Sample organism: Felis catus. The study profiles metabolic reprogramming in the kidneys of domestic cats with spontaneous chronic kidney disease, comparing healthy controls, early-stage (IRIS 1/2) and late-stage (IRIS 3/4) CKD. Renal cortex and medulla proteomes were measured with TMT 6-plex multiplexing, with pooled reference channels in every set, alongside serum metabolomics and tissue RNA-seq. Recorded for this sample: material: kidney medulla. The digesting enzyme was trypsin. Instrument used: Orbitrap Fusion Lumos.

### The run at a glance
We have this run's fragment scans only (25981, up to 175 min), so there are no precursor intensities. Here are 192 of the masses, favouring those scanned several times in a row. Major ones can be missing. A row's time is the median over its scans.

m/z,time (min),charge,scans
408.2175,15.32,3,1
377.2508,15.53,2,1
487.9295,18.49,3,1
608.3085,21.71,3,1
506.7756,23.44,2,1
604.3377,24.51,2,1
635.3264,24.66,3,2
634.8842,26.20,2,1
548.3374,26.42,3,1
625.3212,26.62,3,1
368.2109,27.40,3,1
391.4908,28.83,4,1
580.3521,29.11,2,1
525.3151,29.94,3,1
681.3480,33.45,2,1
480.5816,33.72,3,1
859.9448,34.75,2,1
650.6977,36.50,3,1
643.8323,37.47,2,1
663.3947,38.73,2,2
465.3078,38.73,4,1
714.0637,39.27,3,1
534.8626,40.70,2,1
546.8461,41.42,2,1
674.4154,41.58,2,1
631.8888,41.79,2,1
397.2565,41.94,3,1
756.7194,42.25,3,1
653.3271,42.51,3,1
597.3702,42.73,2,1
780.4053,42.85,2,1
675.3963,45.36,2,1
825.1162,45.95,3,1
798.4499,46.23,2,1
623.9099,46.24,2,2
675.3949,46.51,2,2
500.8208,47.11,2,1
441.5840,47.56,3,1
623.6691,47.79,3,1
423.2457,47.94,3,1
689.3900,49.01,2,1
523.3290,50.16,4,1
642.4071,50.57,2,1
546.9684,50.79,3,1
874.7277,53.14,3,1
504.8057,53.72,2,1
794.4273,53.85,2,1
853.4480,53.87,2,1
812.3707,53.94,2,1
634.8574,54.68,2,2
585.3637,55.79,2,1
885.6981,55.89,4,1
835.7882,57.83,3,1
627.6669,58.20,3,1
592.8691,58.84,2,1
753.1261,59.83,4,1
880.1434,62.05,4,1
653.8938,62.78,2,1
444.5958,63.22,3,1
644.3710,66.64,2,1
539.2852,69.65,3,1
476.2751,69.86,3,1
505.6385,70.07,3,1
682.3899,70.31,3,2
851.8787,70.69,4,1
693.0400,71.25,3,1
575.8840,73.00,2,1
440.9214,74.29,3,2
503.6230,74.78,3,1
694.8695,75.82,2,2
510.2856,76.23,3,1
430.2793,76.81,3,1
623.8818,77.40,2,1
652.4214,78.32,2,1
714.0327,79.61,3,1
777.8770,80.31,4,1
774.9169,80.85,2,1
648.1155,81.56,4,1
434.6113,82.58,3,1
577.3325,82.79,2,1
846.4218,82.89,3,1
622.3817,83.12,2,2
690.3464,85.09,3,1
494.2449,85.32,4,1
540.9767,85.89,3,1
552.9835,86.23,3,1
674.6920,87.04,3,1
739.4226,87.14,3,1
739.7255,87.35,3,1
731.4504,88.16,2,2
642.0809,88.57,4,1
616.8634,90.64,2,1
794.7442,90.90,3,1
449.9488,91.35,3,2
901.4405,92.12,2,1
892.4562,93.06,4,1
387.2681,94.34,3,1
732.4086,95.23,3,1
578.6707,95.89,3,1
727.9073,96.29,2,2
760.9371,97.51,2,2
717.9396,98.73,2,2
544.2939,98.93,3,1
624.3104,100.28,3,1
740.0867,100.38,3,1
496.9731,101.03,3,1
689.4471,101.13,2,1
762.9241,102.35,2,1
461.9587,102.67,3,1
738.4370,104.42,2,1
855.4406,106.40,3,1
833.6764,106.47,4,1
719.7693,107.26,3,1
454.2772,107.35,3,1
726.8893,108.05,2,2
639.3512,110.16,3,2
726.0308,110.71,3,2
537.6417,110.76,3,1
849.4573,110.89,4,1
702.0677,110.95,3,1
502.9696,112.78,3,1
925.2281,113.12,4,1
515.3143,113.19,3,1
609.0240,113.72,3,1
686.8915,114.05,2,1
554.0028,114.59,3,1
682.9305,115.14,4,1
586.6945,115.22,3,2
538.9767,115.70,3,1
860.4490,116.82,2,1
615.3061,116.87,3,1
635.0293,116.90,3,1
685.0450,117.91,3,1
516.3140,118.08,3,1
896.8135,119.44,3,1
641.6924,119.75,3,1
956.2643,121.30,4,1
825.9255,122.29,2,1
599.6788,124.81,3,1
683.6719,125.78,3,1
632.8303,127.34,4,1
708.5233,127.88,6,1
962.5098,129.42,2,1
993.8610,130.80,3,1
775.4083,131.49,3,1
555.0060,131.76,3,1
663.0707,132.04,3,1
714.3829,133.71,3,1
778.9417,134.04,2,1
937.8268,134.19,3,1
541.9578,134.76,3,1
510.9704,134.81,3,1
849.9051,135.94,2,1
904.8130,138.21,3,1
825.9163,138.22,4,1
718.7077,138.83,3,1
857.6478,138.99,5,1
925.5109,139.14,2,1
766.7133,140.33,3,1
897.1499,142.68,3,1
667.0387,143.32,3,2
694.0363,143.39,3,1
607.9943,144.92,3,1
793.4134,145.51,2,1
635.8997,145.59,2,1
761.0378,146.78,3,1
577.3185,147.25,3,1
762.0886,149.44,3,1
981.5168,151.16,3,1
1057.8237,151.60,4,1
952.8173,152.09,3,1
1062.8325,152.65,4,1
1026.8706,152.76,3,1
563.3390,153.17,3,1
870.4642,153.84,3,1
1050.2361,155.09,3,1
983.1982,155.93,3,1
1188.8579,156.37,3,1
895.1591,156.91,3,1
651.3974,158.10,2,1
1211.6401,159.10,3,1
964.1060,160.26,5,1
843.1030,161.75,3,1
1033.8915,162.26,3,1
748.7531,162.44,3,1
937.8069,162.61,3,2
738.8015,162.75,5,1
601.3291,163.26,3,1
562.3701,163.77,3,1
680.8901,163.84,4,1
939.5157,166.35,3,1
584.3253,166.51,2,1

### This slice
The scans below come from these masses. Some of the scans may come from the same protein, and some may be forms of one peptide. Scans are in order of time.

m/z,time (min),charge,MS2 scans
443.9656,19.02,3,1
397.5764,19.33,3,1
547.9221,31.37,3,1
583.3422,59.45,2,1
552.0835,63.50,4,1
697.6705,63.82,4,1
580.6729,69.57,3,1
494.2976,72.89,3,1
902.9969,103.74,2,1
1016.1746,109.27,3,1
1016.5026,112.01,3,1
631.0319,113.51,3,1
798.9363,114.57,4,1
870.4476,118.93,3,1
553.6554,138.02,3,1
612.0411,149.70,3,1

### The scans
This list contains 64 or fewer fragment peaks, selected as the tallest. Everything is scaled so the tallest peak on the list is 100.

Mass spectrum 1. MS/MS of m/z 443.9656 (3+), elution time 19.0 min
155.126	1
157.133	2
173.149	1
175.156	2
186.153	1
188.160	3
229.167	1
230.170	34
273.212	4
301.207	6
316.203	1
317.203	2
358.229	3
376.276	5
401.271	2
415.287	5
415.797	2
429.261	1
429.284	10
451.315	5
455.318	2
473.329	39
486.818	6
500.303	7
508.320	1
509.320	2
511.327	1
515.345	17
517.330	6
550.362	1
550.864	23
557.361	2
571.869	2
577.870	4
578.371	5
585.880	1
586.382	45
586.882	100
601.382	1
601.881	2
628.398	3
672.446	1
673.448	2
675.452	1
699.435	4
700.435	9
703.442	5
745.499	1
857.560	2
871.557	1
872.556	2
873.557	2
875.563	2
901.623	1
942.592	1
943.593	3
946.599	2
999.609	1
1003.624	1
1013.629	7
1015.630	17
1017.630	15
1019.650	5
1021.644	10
Interpretation: (tmt)-AGAAK(tmt)PK(tmt) (99%)
Source protein: H15 domain-containing protein (H1-4, A0ABI7XXE7)
Peak assignments: {"tag ion": 230.170, "a1": 273.212, "b1": 301.207, "b2": 358.229, "y1": 376.276, "a3": 401.271, "y3^2": 415.797, "b5^2": 429.284, "y4^2": 451.315, "y2-H2O": 455.318, "y2": 473.329, "b4": 500.303, "y6^2": 515.345, "internal GAAK(tmt)": 557.361, "b5": 857.560, "y4": 901.623}

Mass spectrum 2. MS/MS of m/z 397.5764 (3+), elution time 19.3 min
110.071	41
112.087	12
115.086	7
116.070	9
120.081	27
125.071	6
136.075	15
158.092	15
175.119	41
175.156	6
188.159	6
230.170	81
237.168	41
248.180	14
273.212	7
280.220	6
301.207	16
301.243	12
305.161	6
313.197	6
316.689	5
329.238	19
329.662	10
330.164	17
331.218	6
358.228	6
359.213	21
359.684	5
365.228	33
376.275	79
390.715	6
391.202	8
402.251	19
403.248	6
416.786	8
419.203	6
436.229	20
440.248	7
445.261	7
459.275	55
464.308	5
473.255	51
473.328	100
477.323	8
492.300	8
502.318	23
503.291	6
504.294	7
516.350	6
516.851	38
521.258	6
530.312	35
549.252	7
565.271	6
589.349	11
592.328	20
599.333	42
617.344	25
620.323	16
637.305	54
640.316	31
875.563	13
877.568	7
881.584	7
Interpretation: (tmt)-ATGASTPK(tmt) (99%)
Source protein: H15 domain-containing protein (H1-4, A0ABI7XXE7)
Peak assignments: {"tag ion": 230.170, "y2^2": 237.168, "a1": 273.212, "b1": 301.207, "y1": 376.275, "b2": 402.251, "b3": 459.275, "y2": 473.328, "a4": 502.318, "b4": 530.312, "a5": 589.349, "b5-H2O": 599.333, "b5": 617.344}

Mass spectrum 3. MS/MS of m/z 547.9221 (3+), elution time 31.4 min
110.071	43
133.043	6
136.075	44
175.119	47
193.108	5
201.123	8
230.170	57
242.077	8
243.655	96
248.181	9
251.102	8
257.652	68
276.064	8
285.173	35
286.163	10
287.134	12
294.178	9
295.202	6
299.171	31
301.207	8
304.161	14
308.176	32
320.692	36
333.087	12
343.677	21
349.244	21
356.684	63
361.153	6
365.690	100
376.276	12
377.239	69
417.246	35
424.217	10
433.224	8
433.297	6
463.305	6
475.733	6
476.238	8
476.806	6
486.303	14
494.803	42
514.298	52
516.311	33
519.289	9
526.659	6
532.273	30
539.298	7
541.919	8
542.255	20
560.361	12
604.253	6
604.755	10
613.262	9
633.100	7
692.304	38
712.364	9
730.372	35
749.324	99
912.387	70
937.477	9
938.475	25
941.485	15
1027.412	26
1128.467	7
Interpretation: (tmt)-FHTDYGC(cam)DIER (99%)
Source protein: Sushi domain containing 2 (SUSD2, A0ABI7ZJR8)
Peak assignments: {"imm. H": 110.071, "imm. C(cam)": 133.043, "imm. Y": 136.075, "y1": 175.119, "tag ion": 230.170, "b2^2": 257.652, "internal C(cam)D": 276.064, "y2-NH3": 287.134, "b3-H2O^2": 299.171, "y2": 304.161, "b3^2": 308.176, "internal GC(cam)D": 333.087, "a1": 349.244, "b4-H2O^2": 356.684, "b4^2": 365.690, "b1": 377.239, "y3": 417.246, "b6^2": 475.733, "a2": 486.303, "b2": 514.298, "y4": 532.273, "p-H2O^3": 541.919, "b8-H2O^2": 604.253, "b8^2": 613.262, "y5": 692.304, "b4-H2O": 712.364, "b4": 730.372, "y6": 749.324, "y7": 912.387, "y8": 1027.412, "y9": 1128.467}

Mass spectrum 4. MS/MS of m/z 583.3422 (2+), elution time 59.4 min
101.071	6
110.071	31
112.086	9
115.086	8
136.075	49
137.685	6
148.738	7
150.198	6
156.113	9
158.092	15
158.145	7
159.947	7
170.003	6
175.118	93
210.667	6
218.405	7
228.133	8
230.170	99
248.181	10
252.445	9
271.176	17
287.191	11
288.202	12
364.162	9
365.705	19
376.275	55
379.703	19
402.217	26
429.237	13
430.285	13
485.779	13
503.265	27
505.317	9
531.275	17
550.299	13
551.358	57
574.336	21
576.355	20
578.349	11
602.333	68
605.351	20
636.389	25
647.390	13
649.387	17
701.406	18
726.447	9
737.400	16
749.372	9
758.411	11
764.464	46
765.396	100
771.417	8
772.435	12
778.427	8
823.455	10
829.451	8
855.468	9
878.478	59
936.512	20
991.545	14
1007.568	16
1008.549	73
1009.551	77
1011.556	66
Interpretation: (tmt)-GDTVYILR (99%)
Source protein: Sorbin and SH3 domain containing 2 (SORBS2, A0ABI7X4B2)
Peak assignments: {"imm. R-NH3": 112.086, "imm. Y": 136.075, "y1-NH3": 158.092, "y1": 175.118, "tag ion": 230.170, "y2-NH3": 271.176, "b1": 287.191, "y2": 288.202, "b2": 402.217, "b3": 503.265, "p-H2O^2": 574.336, "b4": 602.333, "a5": 737.400, "y6": 764.464, "b5": 765.396, "b6": 878.478}

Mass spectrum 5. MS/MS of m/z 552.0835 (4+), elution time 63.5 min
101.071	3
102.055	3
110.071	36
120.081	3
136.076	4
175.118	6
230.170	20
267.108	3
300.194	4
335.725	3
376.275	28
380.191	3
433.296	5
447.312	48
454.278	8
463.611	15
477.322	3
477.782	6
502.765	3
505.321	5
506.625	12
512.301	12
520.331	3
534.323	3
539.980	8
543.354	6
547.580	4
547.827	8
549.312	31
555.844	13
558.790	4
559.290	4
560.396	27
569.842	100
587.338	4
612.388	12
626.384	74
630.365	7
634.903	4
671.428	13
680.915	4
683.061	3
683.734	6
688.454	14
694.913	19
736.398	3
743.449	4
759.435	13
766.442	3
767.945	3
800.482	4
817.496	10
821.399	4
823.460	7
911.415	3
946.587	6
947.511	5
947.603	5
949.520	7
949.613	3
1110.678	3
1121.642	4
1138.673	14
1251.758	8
Interpretation: (tmt)-VNRPSLLEIHEQLAK(tmt) (99%)
Source protein: Solute carrier family 12 member 1 (SLC12A1, A0ABI7XXG8)
Peak assignments: {"imm. Q": 101.071, "imm. E": 102.055, "imm. H": 110.071, "tag ion": 230.170, "internal HE": 267.108, "b3^2": 300.194, "y1": 376.275, "internal EIH": 380.191, "y2": 447.312, "internal RPSL": 454.278, "b10^3": 463.611, "y6^2": 477.782, "b7^2": 505.321, "b11^3": 506.625, "y7^2": 534.323, "p-H2O^4": 547.580, "p-NH3^4": 547.827, "b12^3": 549.312, "y3": 560.396, "b8^2": 569.842, "b9^2": 626.384, "y4-NH3": 671.428, "y4": 688.454, "b10^2": 694.913, "b11^2": 759.435, "b5-NH3": 766.442, "y5": 817.496, "b12^2": 823.460, "a8": 1110.678, "b8-NH3": 1121.642, "b8": 1138.673, "b9": 1251.758}

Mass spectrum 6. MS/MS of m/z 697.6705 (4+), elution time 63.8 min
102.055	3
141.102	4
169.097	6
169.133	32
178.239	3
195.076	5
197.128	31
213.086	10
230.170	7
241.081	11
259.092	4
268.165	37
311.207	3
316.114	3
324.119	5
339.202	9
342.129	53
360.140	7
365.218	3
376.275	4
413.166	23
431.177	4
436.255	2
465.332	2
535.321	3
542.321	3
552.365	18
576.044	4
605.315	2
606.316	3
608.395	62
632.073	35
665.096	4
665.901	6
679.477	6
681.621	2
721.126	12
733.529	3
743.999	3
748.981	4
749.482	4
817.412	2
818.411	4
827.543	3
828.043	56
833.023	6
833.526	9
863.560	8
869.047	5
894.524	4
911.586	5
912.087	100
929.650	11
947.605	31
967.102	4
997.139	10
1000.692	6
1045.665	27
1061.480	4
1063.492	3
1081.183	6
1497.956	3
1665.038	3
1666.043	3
Interpretation: (ac)-SETAPVAPVAPAPAEK(tmt)APVK(tmt)K(tmt) (99%)
Source protein: a variant or close relative of H15 domain-containing protein (H1-4, A0ABI7XXE7)
Peak assignments: {"a1": 102.055, "internal AP-CO": 141.102, "internal AP": 169.097, "internal PV-CO": 169.133, "internal PV": 197.128, "tag ion": 230.170, "b2-H2O": 241.081, "b2": 259.092, "internal APV": 268.165, "internal APVA": 339.202, "b3-H2O": 342.129, "b3": 360.140, "internal PVAP": 365.218, "y1": 376.275, "b4-H2O": 413.166, "b4": 431.177, "internal PVAPA": 436.255, "y4^2": 465.332, "internal PVAPVA": 535.321, "y9^3": 552.365, "y10^3": 576.044, "y11^3": 608.395, "y12^3": 632.073, "y13^3": 665.096, "y6^2": 679.477, "y15^3": 721.126, "y2": 733.529, "y7^2": 743.999, "y9^2": 828.043, "y10^2": 863.560, "y11^2": 912.087, "y4": 929.650, "y12^2": 947.605, "y13^2": 997.139, "y5": 1000.692, "y14^2": 1045.665, "y15^2": 1081.183}

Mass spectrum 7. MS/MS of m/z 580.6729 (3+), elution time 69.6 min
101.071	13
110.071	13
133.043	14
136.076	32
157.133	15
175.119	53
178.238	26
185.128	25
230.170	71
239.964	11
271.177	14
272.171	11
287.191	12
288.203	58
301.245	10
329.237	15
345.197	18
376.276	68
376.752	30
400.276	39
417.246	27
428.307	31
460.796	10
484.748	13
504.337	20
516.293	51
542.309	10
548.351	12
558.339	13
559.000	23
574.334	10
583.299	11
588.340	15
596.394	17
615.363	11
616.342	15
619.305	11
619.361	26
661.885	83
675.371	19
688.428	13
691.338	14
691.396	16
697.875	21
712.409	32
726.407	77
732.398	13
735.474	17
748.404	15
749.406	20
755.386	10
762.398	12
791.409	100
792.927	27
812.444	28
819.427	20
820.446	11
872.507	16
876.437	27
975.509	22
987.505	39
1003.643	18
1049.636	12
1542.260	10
Interpretation: (tmt)-GLPVRPASLSDELR with an M+1 precursor (99%)
Source protein: Diphosphomevalonate decarboxylase (MVD, A0ABI7WEF3)
Peak assignments: {"y1": 175.119, "tag ion": 230.170, "y2-NH3": 271.177, "b1": 287.191, "y2": 288.203, "b5^2": 376.752, "b2": 400.276, "y3": 417.246, "b7^2": 460.796, "p-H2O^3": 574.334, "b4": 596.394, "y5": 619.305, "b11^2": 661.885, "b12^2": 726.407, "b5-NH3": 735.474, "y7": 819.427, "y9": 987.505}

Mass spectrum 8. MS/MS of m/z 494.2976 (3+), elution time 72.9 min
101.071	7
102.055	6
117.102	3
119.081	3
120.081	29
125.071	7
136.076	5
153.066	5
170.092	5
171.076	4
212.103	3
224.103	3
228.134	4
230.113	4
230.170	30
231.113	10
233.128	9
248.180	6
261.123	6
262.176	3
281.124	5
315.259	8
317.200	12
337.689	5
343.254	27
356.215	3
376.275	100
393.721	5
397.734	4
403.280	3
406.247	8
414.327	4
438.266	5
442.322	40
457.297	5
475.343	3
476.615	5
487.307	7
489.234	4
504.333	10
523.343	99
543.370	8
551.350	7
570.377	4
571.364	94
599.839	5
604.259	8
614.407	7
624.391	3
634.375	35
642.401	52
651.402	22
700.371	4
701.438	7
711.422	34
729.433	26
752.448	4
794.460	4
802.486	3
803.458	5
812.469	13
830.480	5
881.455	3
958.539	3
Interpretation: (tmt)-LVEASTQFK(tmt) (99%)
Source protein: Solute carrier family 12 member 1 (SLC12A1, A0ABI7XXG8)
Peak assignments: {"imm. Q": 101.071, "imm. E": 102.055, "imm. F": 120.081, "internal TQ-H2O": 212.103, "internal TQ": 230.113, "tag ion": 230.170, "y2^2": 262.176, "a1": 315.259, "b1": 343.254, "y1": 376.275, "a2": 414.327, "b2": 442.322, "y2": 523.343, "a3": 543.370, "b3": 571.364, "a4": 614.407, "b4-H2O": 624.391, "y3-NH3": 634.375, "b4": 642.401, "y3": 651.402, "a5": 701.438, "b5-H2O": 711.422, "b5": 729.433, "y4": 752.448, "a6": 802.486, "b6-H2O": 812.469, "b6": 830.480, "b7": 958.539}

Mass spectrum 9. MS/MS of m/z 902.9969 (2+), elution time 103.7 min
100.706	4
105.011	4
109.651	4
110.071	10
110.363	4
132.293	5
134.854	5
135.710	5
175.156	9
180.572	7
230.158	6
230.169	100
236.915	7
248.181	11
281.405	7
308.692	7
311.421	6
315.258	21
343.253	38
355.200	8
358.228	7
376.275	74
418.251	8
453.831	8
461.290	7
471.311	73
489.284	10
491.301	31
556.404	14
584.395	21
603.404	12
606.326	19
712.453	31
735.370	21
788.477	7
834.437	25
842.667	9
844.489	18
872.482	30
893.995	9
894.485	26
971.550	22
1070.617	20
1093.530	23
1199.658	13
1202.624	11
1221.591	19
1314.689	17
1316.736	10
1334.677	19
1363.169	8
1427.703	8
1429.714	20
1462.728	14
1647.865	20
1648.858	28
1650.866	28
Interpretation: (tmt)-LQIQC(cam)VVEDDK(tmt) (99%)
Source protein: Elongation factor 1-beta (EEF1B2, A0ABI7ZC41)
Peak assignments: {"tag ion": 230.169, "a1": 315.258, "b1": 343.253, "y1": 376.275, "b2": 471.311, "y2": 491.301, "a3": 556.404, "b3": 584.395, "y3": 606.326, "b4": 712.453, "y4": 735.370, "y5": 834.437, "a5": 844.489, "b5": 872.482, "p-H2O^2": 893.995, "p-NH3^2": 894.485, "b6": 971.550, "b7": 1070.617, "y7": 1093.530, "b8": 1199.658, "y8": 1221.591, "b9": 1314.689, "y9": 1334.677, "b10": 1429.714, "y10": 1462.728}

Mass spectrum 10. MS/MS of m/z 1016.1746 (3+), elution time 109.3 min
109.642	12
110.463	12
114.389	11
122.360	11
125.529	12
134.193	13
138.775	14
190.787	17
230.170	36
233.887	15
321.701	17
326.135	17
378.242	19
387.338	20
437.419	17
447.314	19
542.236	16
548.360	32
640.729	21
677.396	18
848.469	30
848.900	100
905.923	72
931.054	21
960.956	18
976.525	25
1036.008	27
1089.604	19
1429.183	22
Interpretation: (tmt)-ISFRPGNQEC(cam)YDNFLQNGETAK(tmt) (90%)
Source protein: Solute carrier family 12 member 1 (SLC12A1, A0ABI7XXG8)
Peak assignments: {"tag ion": 230.170, "y2": 447.314, "y3": 548.360, "y4": 677.396, "y6": 848.469, "b12^2": 848.900, "b13^2": 905.923, "y7": 976.525, "b15^2": 1036.008, "y8": 1089.604}

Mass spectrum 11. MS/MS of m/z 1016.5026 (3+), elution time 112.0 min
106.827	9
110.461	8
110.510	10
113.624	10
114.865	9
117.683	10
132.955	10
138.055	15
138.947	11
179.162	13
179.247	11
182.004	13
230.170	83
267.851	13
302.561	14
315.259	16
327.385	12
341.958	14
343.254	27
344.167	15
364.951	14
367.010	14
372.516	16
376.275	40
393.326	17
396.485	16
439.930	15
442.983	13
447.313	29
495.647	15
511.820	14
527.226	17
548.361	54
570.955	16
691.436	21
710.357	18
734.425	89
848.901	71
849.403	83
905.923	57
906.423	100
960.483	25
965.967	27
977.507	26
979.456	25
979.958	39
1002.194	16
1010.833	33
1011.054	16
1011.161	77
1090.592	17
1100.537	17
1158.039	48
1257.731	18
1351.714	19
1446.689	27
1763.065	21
Compared with scan 10, the neutral mass is about 0.98 Da heavier. Shared peaks include scan 10's b12^2, b13^2, y2 and y3. Moved by the same mass: scan 10's y7 to 977.507, y8 to 1090.592.
Interpretation: (tmt)-ISFRPGNQEC(cam)YDNFLQN(deam)GETAK(tmt) (90%)
Source protein: Solute carrier family 12 member 1 (SLC12A1, A0ABI7XXG8)
Peak assignments: {"tag ion": 230.170, "a1": 315.259, "b1": 343.254, "y1": 376.275, "y2": 447.313, "y3": 548.361, "y5": 734.425, "b12^2": 848.901, "b12^2 isotope": 849.403, "b13^2": 905.923, "b13^2 isotope": 906.423, "y7-NH3": 960.483, "y7": 977.507, "b14^2": 979.456, "b14^2 isotope": 979.958, "p-NH3^3": 1010.833, "p-NH3^3 isotope": 1011.161, "y8": 1090.592, "y10": 1351.714}

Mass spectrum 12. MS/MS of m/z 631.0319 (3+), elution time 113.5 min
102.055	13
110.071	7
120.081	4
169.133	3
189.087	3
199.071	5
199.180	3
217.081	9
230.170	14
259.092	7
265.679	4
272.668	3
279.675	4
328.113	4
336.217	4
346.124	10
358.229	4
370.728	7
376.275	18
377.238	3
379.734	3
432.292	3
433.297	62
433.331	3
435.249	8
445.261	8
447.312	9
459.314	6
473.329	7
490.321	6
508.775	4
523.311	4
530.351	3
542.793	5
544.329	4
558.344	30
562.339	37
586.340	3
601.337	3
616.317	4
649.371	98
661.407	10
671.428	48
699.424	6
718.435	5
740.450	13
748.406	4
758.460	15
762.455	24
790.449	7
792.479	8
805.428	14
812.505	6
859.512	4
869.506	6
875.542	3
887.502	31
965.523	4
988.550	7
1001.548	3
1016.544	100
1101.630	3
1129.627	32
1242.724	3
Interpretation: (tmt)-QSIISEELISEGK(tmt) (99%)
Source protein: Nudix hydrolase domain-containing protein (NUDT5, A0ABI7Z1V7)
Peak assignments: {"imm. E": 102.055, "internal SE-CO": 189.087, "internal SE-H2O": 199.071, "internal SE": 217.081, "tag ion": 230.170, "internal EE": 259.092, "y3-H2O^2": 272.668, "internal SEE-H2O": 328.113, "internal SEE": 346.124, "b1": 358.229, "y1": 376.275, "y2": 433.297, "b2": 445.261, "a3": 530.351, "y3-H2O": 544.329, "b3": 558.344, "y3": 562.339, "y4": 649.371, "b4": 671.428, "b5-H2O": 740.450, "b5": 758.460, "y5": 762.455, "a6": 859.512, "y6": 875.542, "b6": 887.502, "a7": 988.550, "b7": 1016.544, "a8": 1101.630, "b8": 1129.627, "b9": 1242.724}

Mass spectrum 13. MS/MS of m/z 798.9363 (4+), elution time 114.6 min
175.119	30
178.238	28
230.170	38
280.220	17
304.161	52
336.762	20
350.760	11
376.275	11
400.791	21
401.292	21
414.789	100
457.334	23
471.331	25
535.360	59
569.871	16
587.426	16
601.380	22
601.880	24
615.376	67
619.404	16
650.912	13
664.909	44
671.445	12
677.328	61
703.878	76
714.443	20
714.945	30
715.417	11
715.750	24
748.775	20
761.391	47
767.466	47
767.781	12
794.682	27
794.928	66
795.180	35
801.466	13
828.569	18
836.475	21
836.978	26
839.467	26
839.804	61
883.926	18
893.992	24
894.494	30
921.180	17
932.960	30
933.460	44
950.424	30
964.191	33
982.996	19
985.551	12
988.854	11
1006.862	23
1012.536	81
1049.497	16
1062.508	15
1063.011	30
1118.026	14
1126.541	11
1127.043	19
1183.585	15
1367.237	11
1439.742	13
Interpretation: (tmt)-K(tmt)LQIQC(cam)VVEDDK(tmt)VGTDMLEER (99%)
Source protein: Elongation factor 1-beta (EEF1B2, A0ABI7ZC41)
Peak assignments: {"y1": 175.119, "tag ion": 230.170, "y2": 304.161, "b2^2": 350.760, "b3^2": 414.789, "internal K(tmt)V": 457.334, "b4^2": 471.331, "b5^2": 535.360, "b1": 587.426, "b6^2": 615.376, "b7^2": 664.909, "y5": 677.328, "y10^2": 703.878, "b8^2": 714.443, "b8^2 isotope": 714.945, "b12^3": 715.417, "b12^3 isotope": 715.750, "y11^2": 761.391, "p-NH3^4": 794.682, "p-NH3^4 isotope": 794.928, "p-NH3^4 2nd isotope": 795.180, "b3": 828.569, "b10^2": 836.475, "b10^2 isotope": 836.978, "b16^3": 839.467, "b16^3 isotope": 839.804, "b11^2": 893.992, "b11^2 isotope": 894.494, "y14^2": 932.960, "y14^2 isotope": 933.460, "y8": 950.424, "y9": 1049.497, "y16^2": 1062.508, "y16^2 isotope": 1063.011, "y17-NH3^2": 1118.026, "y17^2": 1126.541, "y17^2 isotope": 1127.043}

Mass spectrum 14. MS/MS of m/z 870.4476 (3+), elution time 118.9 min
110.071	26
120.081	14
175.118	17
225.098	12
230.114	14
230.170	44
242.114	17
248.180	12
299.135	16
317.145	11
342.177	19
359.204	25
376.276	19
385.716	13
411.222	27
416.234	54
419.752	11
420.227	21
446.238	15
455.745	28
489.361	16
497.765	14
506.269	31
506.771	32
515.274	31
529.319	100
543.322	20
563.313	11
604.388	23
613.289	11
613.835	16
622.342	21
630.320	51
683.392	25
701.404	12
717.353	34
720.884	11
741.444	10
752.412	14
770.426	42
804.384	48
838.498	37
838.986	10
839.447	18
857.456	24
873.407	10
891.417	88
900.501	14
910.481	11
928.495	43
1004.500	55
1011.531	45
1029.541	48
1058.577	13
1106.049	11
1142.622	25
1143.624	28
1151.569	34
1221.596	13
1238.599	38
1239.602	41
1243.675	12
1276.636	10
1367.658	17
Interpretation: (tmt)-ADLPGSSATLTQSFISSSPSSPSR (99%)
Source protein: Sorbin and SH3 domain containing 2 (SORBS2, A0ABI7X4B2)
Peak assignments: {"imm. F": 120.081, "y1": 175.118, "internal TQ": 230.114, "tag ion": 230.170, "internal PGS": 242.114, "internal TQS-H2O": 299.135, "internal TQS": 317.145, "y3-NH3": 342.177, "y3": 359.204, "b2": 416.234, "y4": 446.238, "b3": 529.319, "y6-NH3": 613.289, "y6": 630.320, "b5": 683.392, "y7": 717.353, "b6-H2O": 752.412, "b6": 770.426, "y8": 804.384, "b7-H2O": 839.447, "b7": 857.456, "y9-H2O": 873.407, "y9": 891.417, "a8": 900.501, "b8-H2O": 910.481, "b8": 928.495, "y10": 1004.500, "b9-H2O": 1011.531, "b9": 1029.541, "b10": 1142.622, "b10 isotope": 1143.624, "y11": 1151.569, "y12": 1238.599, "y12 isotope": 1239.602, "b11": 1243.675}

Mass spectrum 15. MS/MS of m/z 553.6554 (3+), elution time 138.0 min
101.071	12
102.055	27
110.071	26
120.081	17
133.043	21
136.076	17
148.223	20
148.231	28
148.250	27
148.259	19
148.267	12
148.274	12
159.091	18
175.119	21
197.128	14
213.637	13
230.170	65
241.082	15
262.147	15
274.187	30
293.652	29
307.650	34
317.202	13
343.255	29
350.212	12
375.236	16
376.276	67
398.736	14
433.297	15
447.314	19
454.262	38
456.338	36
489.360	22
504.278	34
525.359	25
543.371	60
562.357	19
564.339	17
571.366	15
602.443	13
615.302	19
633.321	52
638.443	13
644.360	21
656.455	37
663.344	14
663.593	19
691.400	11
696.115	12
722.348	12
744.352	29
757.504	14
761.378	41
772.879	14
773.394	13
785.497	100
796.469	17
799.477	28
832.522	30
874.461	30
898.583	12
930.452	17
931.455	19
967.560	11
Interpretation: (tmt)-LLSLELQEELSR (99%)
Source protein: Canopy FGF signaling regulator 4 (CNPY4, A0ABI7W5M9)
Peak assignments: {"imm. Q": 101.071, "imm. E": 102.055, "y1": 175.119, "tag ion": 230.170, "b1": 343.255, "y3": 375.236, "b2": 456.338, "y4": 504.278, "b3-H2O": 525.359, "b3": 543.371, "y5": 633.321, "b4-H2O": 638.443, "b4": 656.455, "y6-NH3": 744.352, "a5": 757.504, "y6": 761.378, "b5": 785.497, "y7": 874.461, "b6": 898.583}

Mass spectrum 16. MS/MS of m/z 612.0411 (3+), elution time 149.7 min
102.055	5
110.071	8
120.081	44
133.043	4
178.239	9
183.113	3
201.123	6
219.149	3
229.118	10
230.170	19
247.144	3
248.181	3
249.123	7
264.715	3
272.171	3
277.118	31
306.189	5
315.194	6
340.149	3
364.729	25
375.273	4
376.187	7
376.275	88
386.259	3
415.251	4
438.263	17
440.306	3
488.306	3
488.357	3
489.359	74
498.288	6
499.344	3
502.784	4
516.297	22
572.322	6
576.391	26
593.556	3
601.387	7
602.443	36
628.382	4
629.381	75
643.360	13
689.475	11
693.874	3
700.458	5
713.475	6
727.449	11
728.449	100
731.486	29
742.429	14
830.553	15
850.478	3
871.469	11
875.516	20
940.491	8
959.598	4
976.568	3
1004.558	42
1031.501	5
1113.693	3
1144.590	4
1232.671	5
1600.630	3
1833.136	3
Interpretation: (tmt)-GGATLVFEVELLK(tmt) (99%)
Source protein: peptidylprolyl isomerase (FKBP2, A0ABI8ANC4)
Peak assignments: {"imm. E": 102.055, "imm. F": 120.081, "internal EV-CO": 201.123, "internal VF-CO": 219.149, "internal EV": 229.118, "tag ion": 230.170, "internal VF": 247.144, "internal FE-CO": 249.123, "internal FE": 277.118, "internal VFE": 376.187, "y1": 376.275, "b3": 415.251, "a4": 488.306, "y2": 489.359, "b4-H2O": 498.288, "b4": 516.297, "a5": 601.387, "y3": 602.443, "b5": 629.381, "a6": 700.458, "y4-H2O": 713.475, "b6": 728.449, "y4": 731.486, "y5": 830.553, "b7": 875.516, "y6": 959.598, "a8": 976.568, "b8": 1004.558, "b10": 1232.671}

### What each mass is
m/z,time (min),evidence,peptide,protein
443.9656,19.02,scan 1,(tmt)-AGAAK(tmt)PK(tmt),H1-4
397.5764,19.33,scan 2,(tmt)-ATGASTPK(tmt),H1-4
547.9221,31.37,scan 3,(tmt)-FHTDYGC(cam)DIER,SUSD2
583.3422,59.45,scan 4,(tmt)-GDTVYILR,SORBS2
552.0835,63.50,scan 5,(tmt)-VNRPSLLEIHEQLAK(tmt),SLC12A1
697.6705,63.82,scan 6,(ac)-SETAPVAPVAPAPAEK(tmt)APVK(tmt)K(tmt),a variant or close relative of H1-4
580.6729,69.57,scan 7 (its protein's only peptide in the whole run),(tmt)-GLPVRPASLSDELR with an M+1 precursor,MVD (rests on one peptide)
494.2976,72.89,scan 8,(tmt)-LVEASTQFK(tmt),SLC12A1
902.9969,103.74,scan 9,(tmt)-LQIQC(cam)VVEDDK(tmt),EEF1B2
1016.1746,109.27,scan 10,(tmt)-ISFRPGNQEC(cam)YDNFLQNGETAK(tmt),SLC12A1
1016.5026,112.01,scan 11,(tmt)-ISFRPGNQEC(cam)YDNFLQN(deam)GETAK(tmt),SLC12A1
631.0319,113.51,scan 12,(tmt)-QSIISEELISEGK(tmt),NUDT5
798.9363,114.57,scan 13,(tmt)-K(tmt)LQIQC(cam)VVEDDK(tmt)VGTDMLEER,EEF1B2
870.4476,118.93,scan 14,(tmt)-ADLPGSSATLTQSFISSSPSSPSR,SORBS2
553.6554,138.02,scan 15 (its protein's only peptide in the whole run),(tmt)-LLSLELQEELSR,CNPY4 (rests on one peptide)
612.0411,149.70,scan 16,(tmt)-GGATLVFEVELLK(tmt),FKBP2

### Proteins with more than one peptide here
- Scans 1, 2 and 6: 3 peptides of H15 domain-containing protein (H1-4, A0ABI7XXE7) or of its close relatives.
- Scans 4 and 14: 2 peptides of Sorbin and SH3 domain containing 2 (SORBS2, A0ABI7X4B2). These scans cover residues 684-707 and 1290-1297 of its 1504 residues.
- Scans 5, 8, 10 and 11: 3 peptides of Solute carrier family 12 member 1 (SLC12A1, A0ABI7XXG8). These scans cover residues 60-81, 126-140 and 928-936 of its 1132 residues.
- Scans 9 and 13: 2 peptides of Elongation factor 1-beta (EEF1B2, A0ABI7ZC41). These scans cover residues 186-206 of its 225 residues.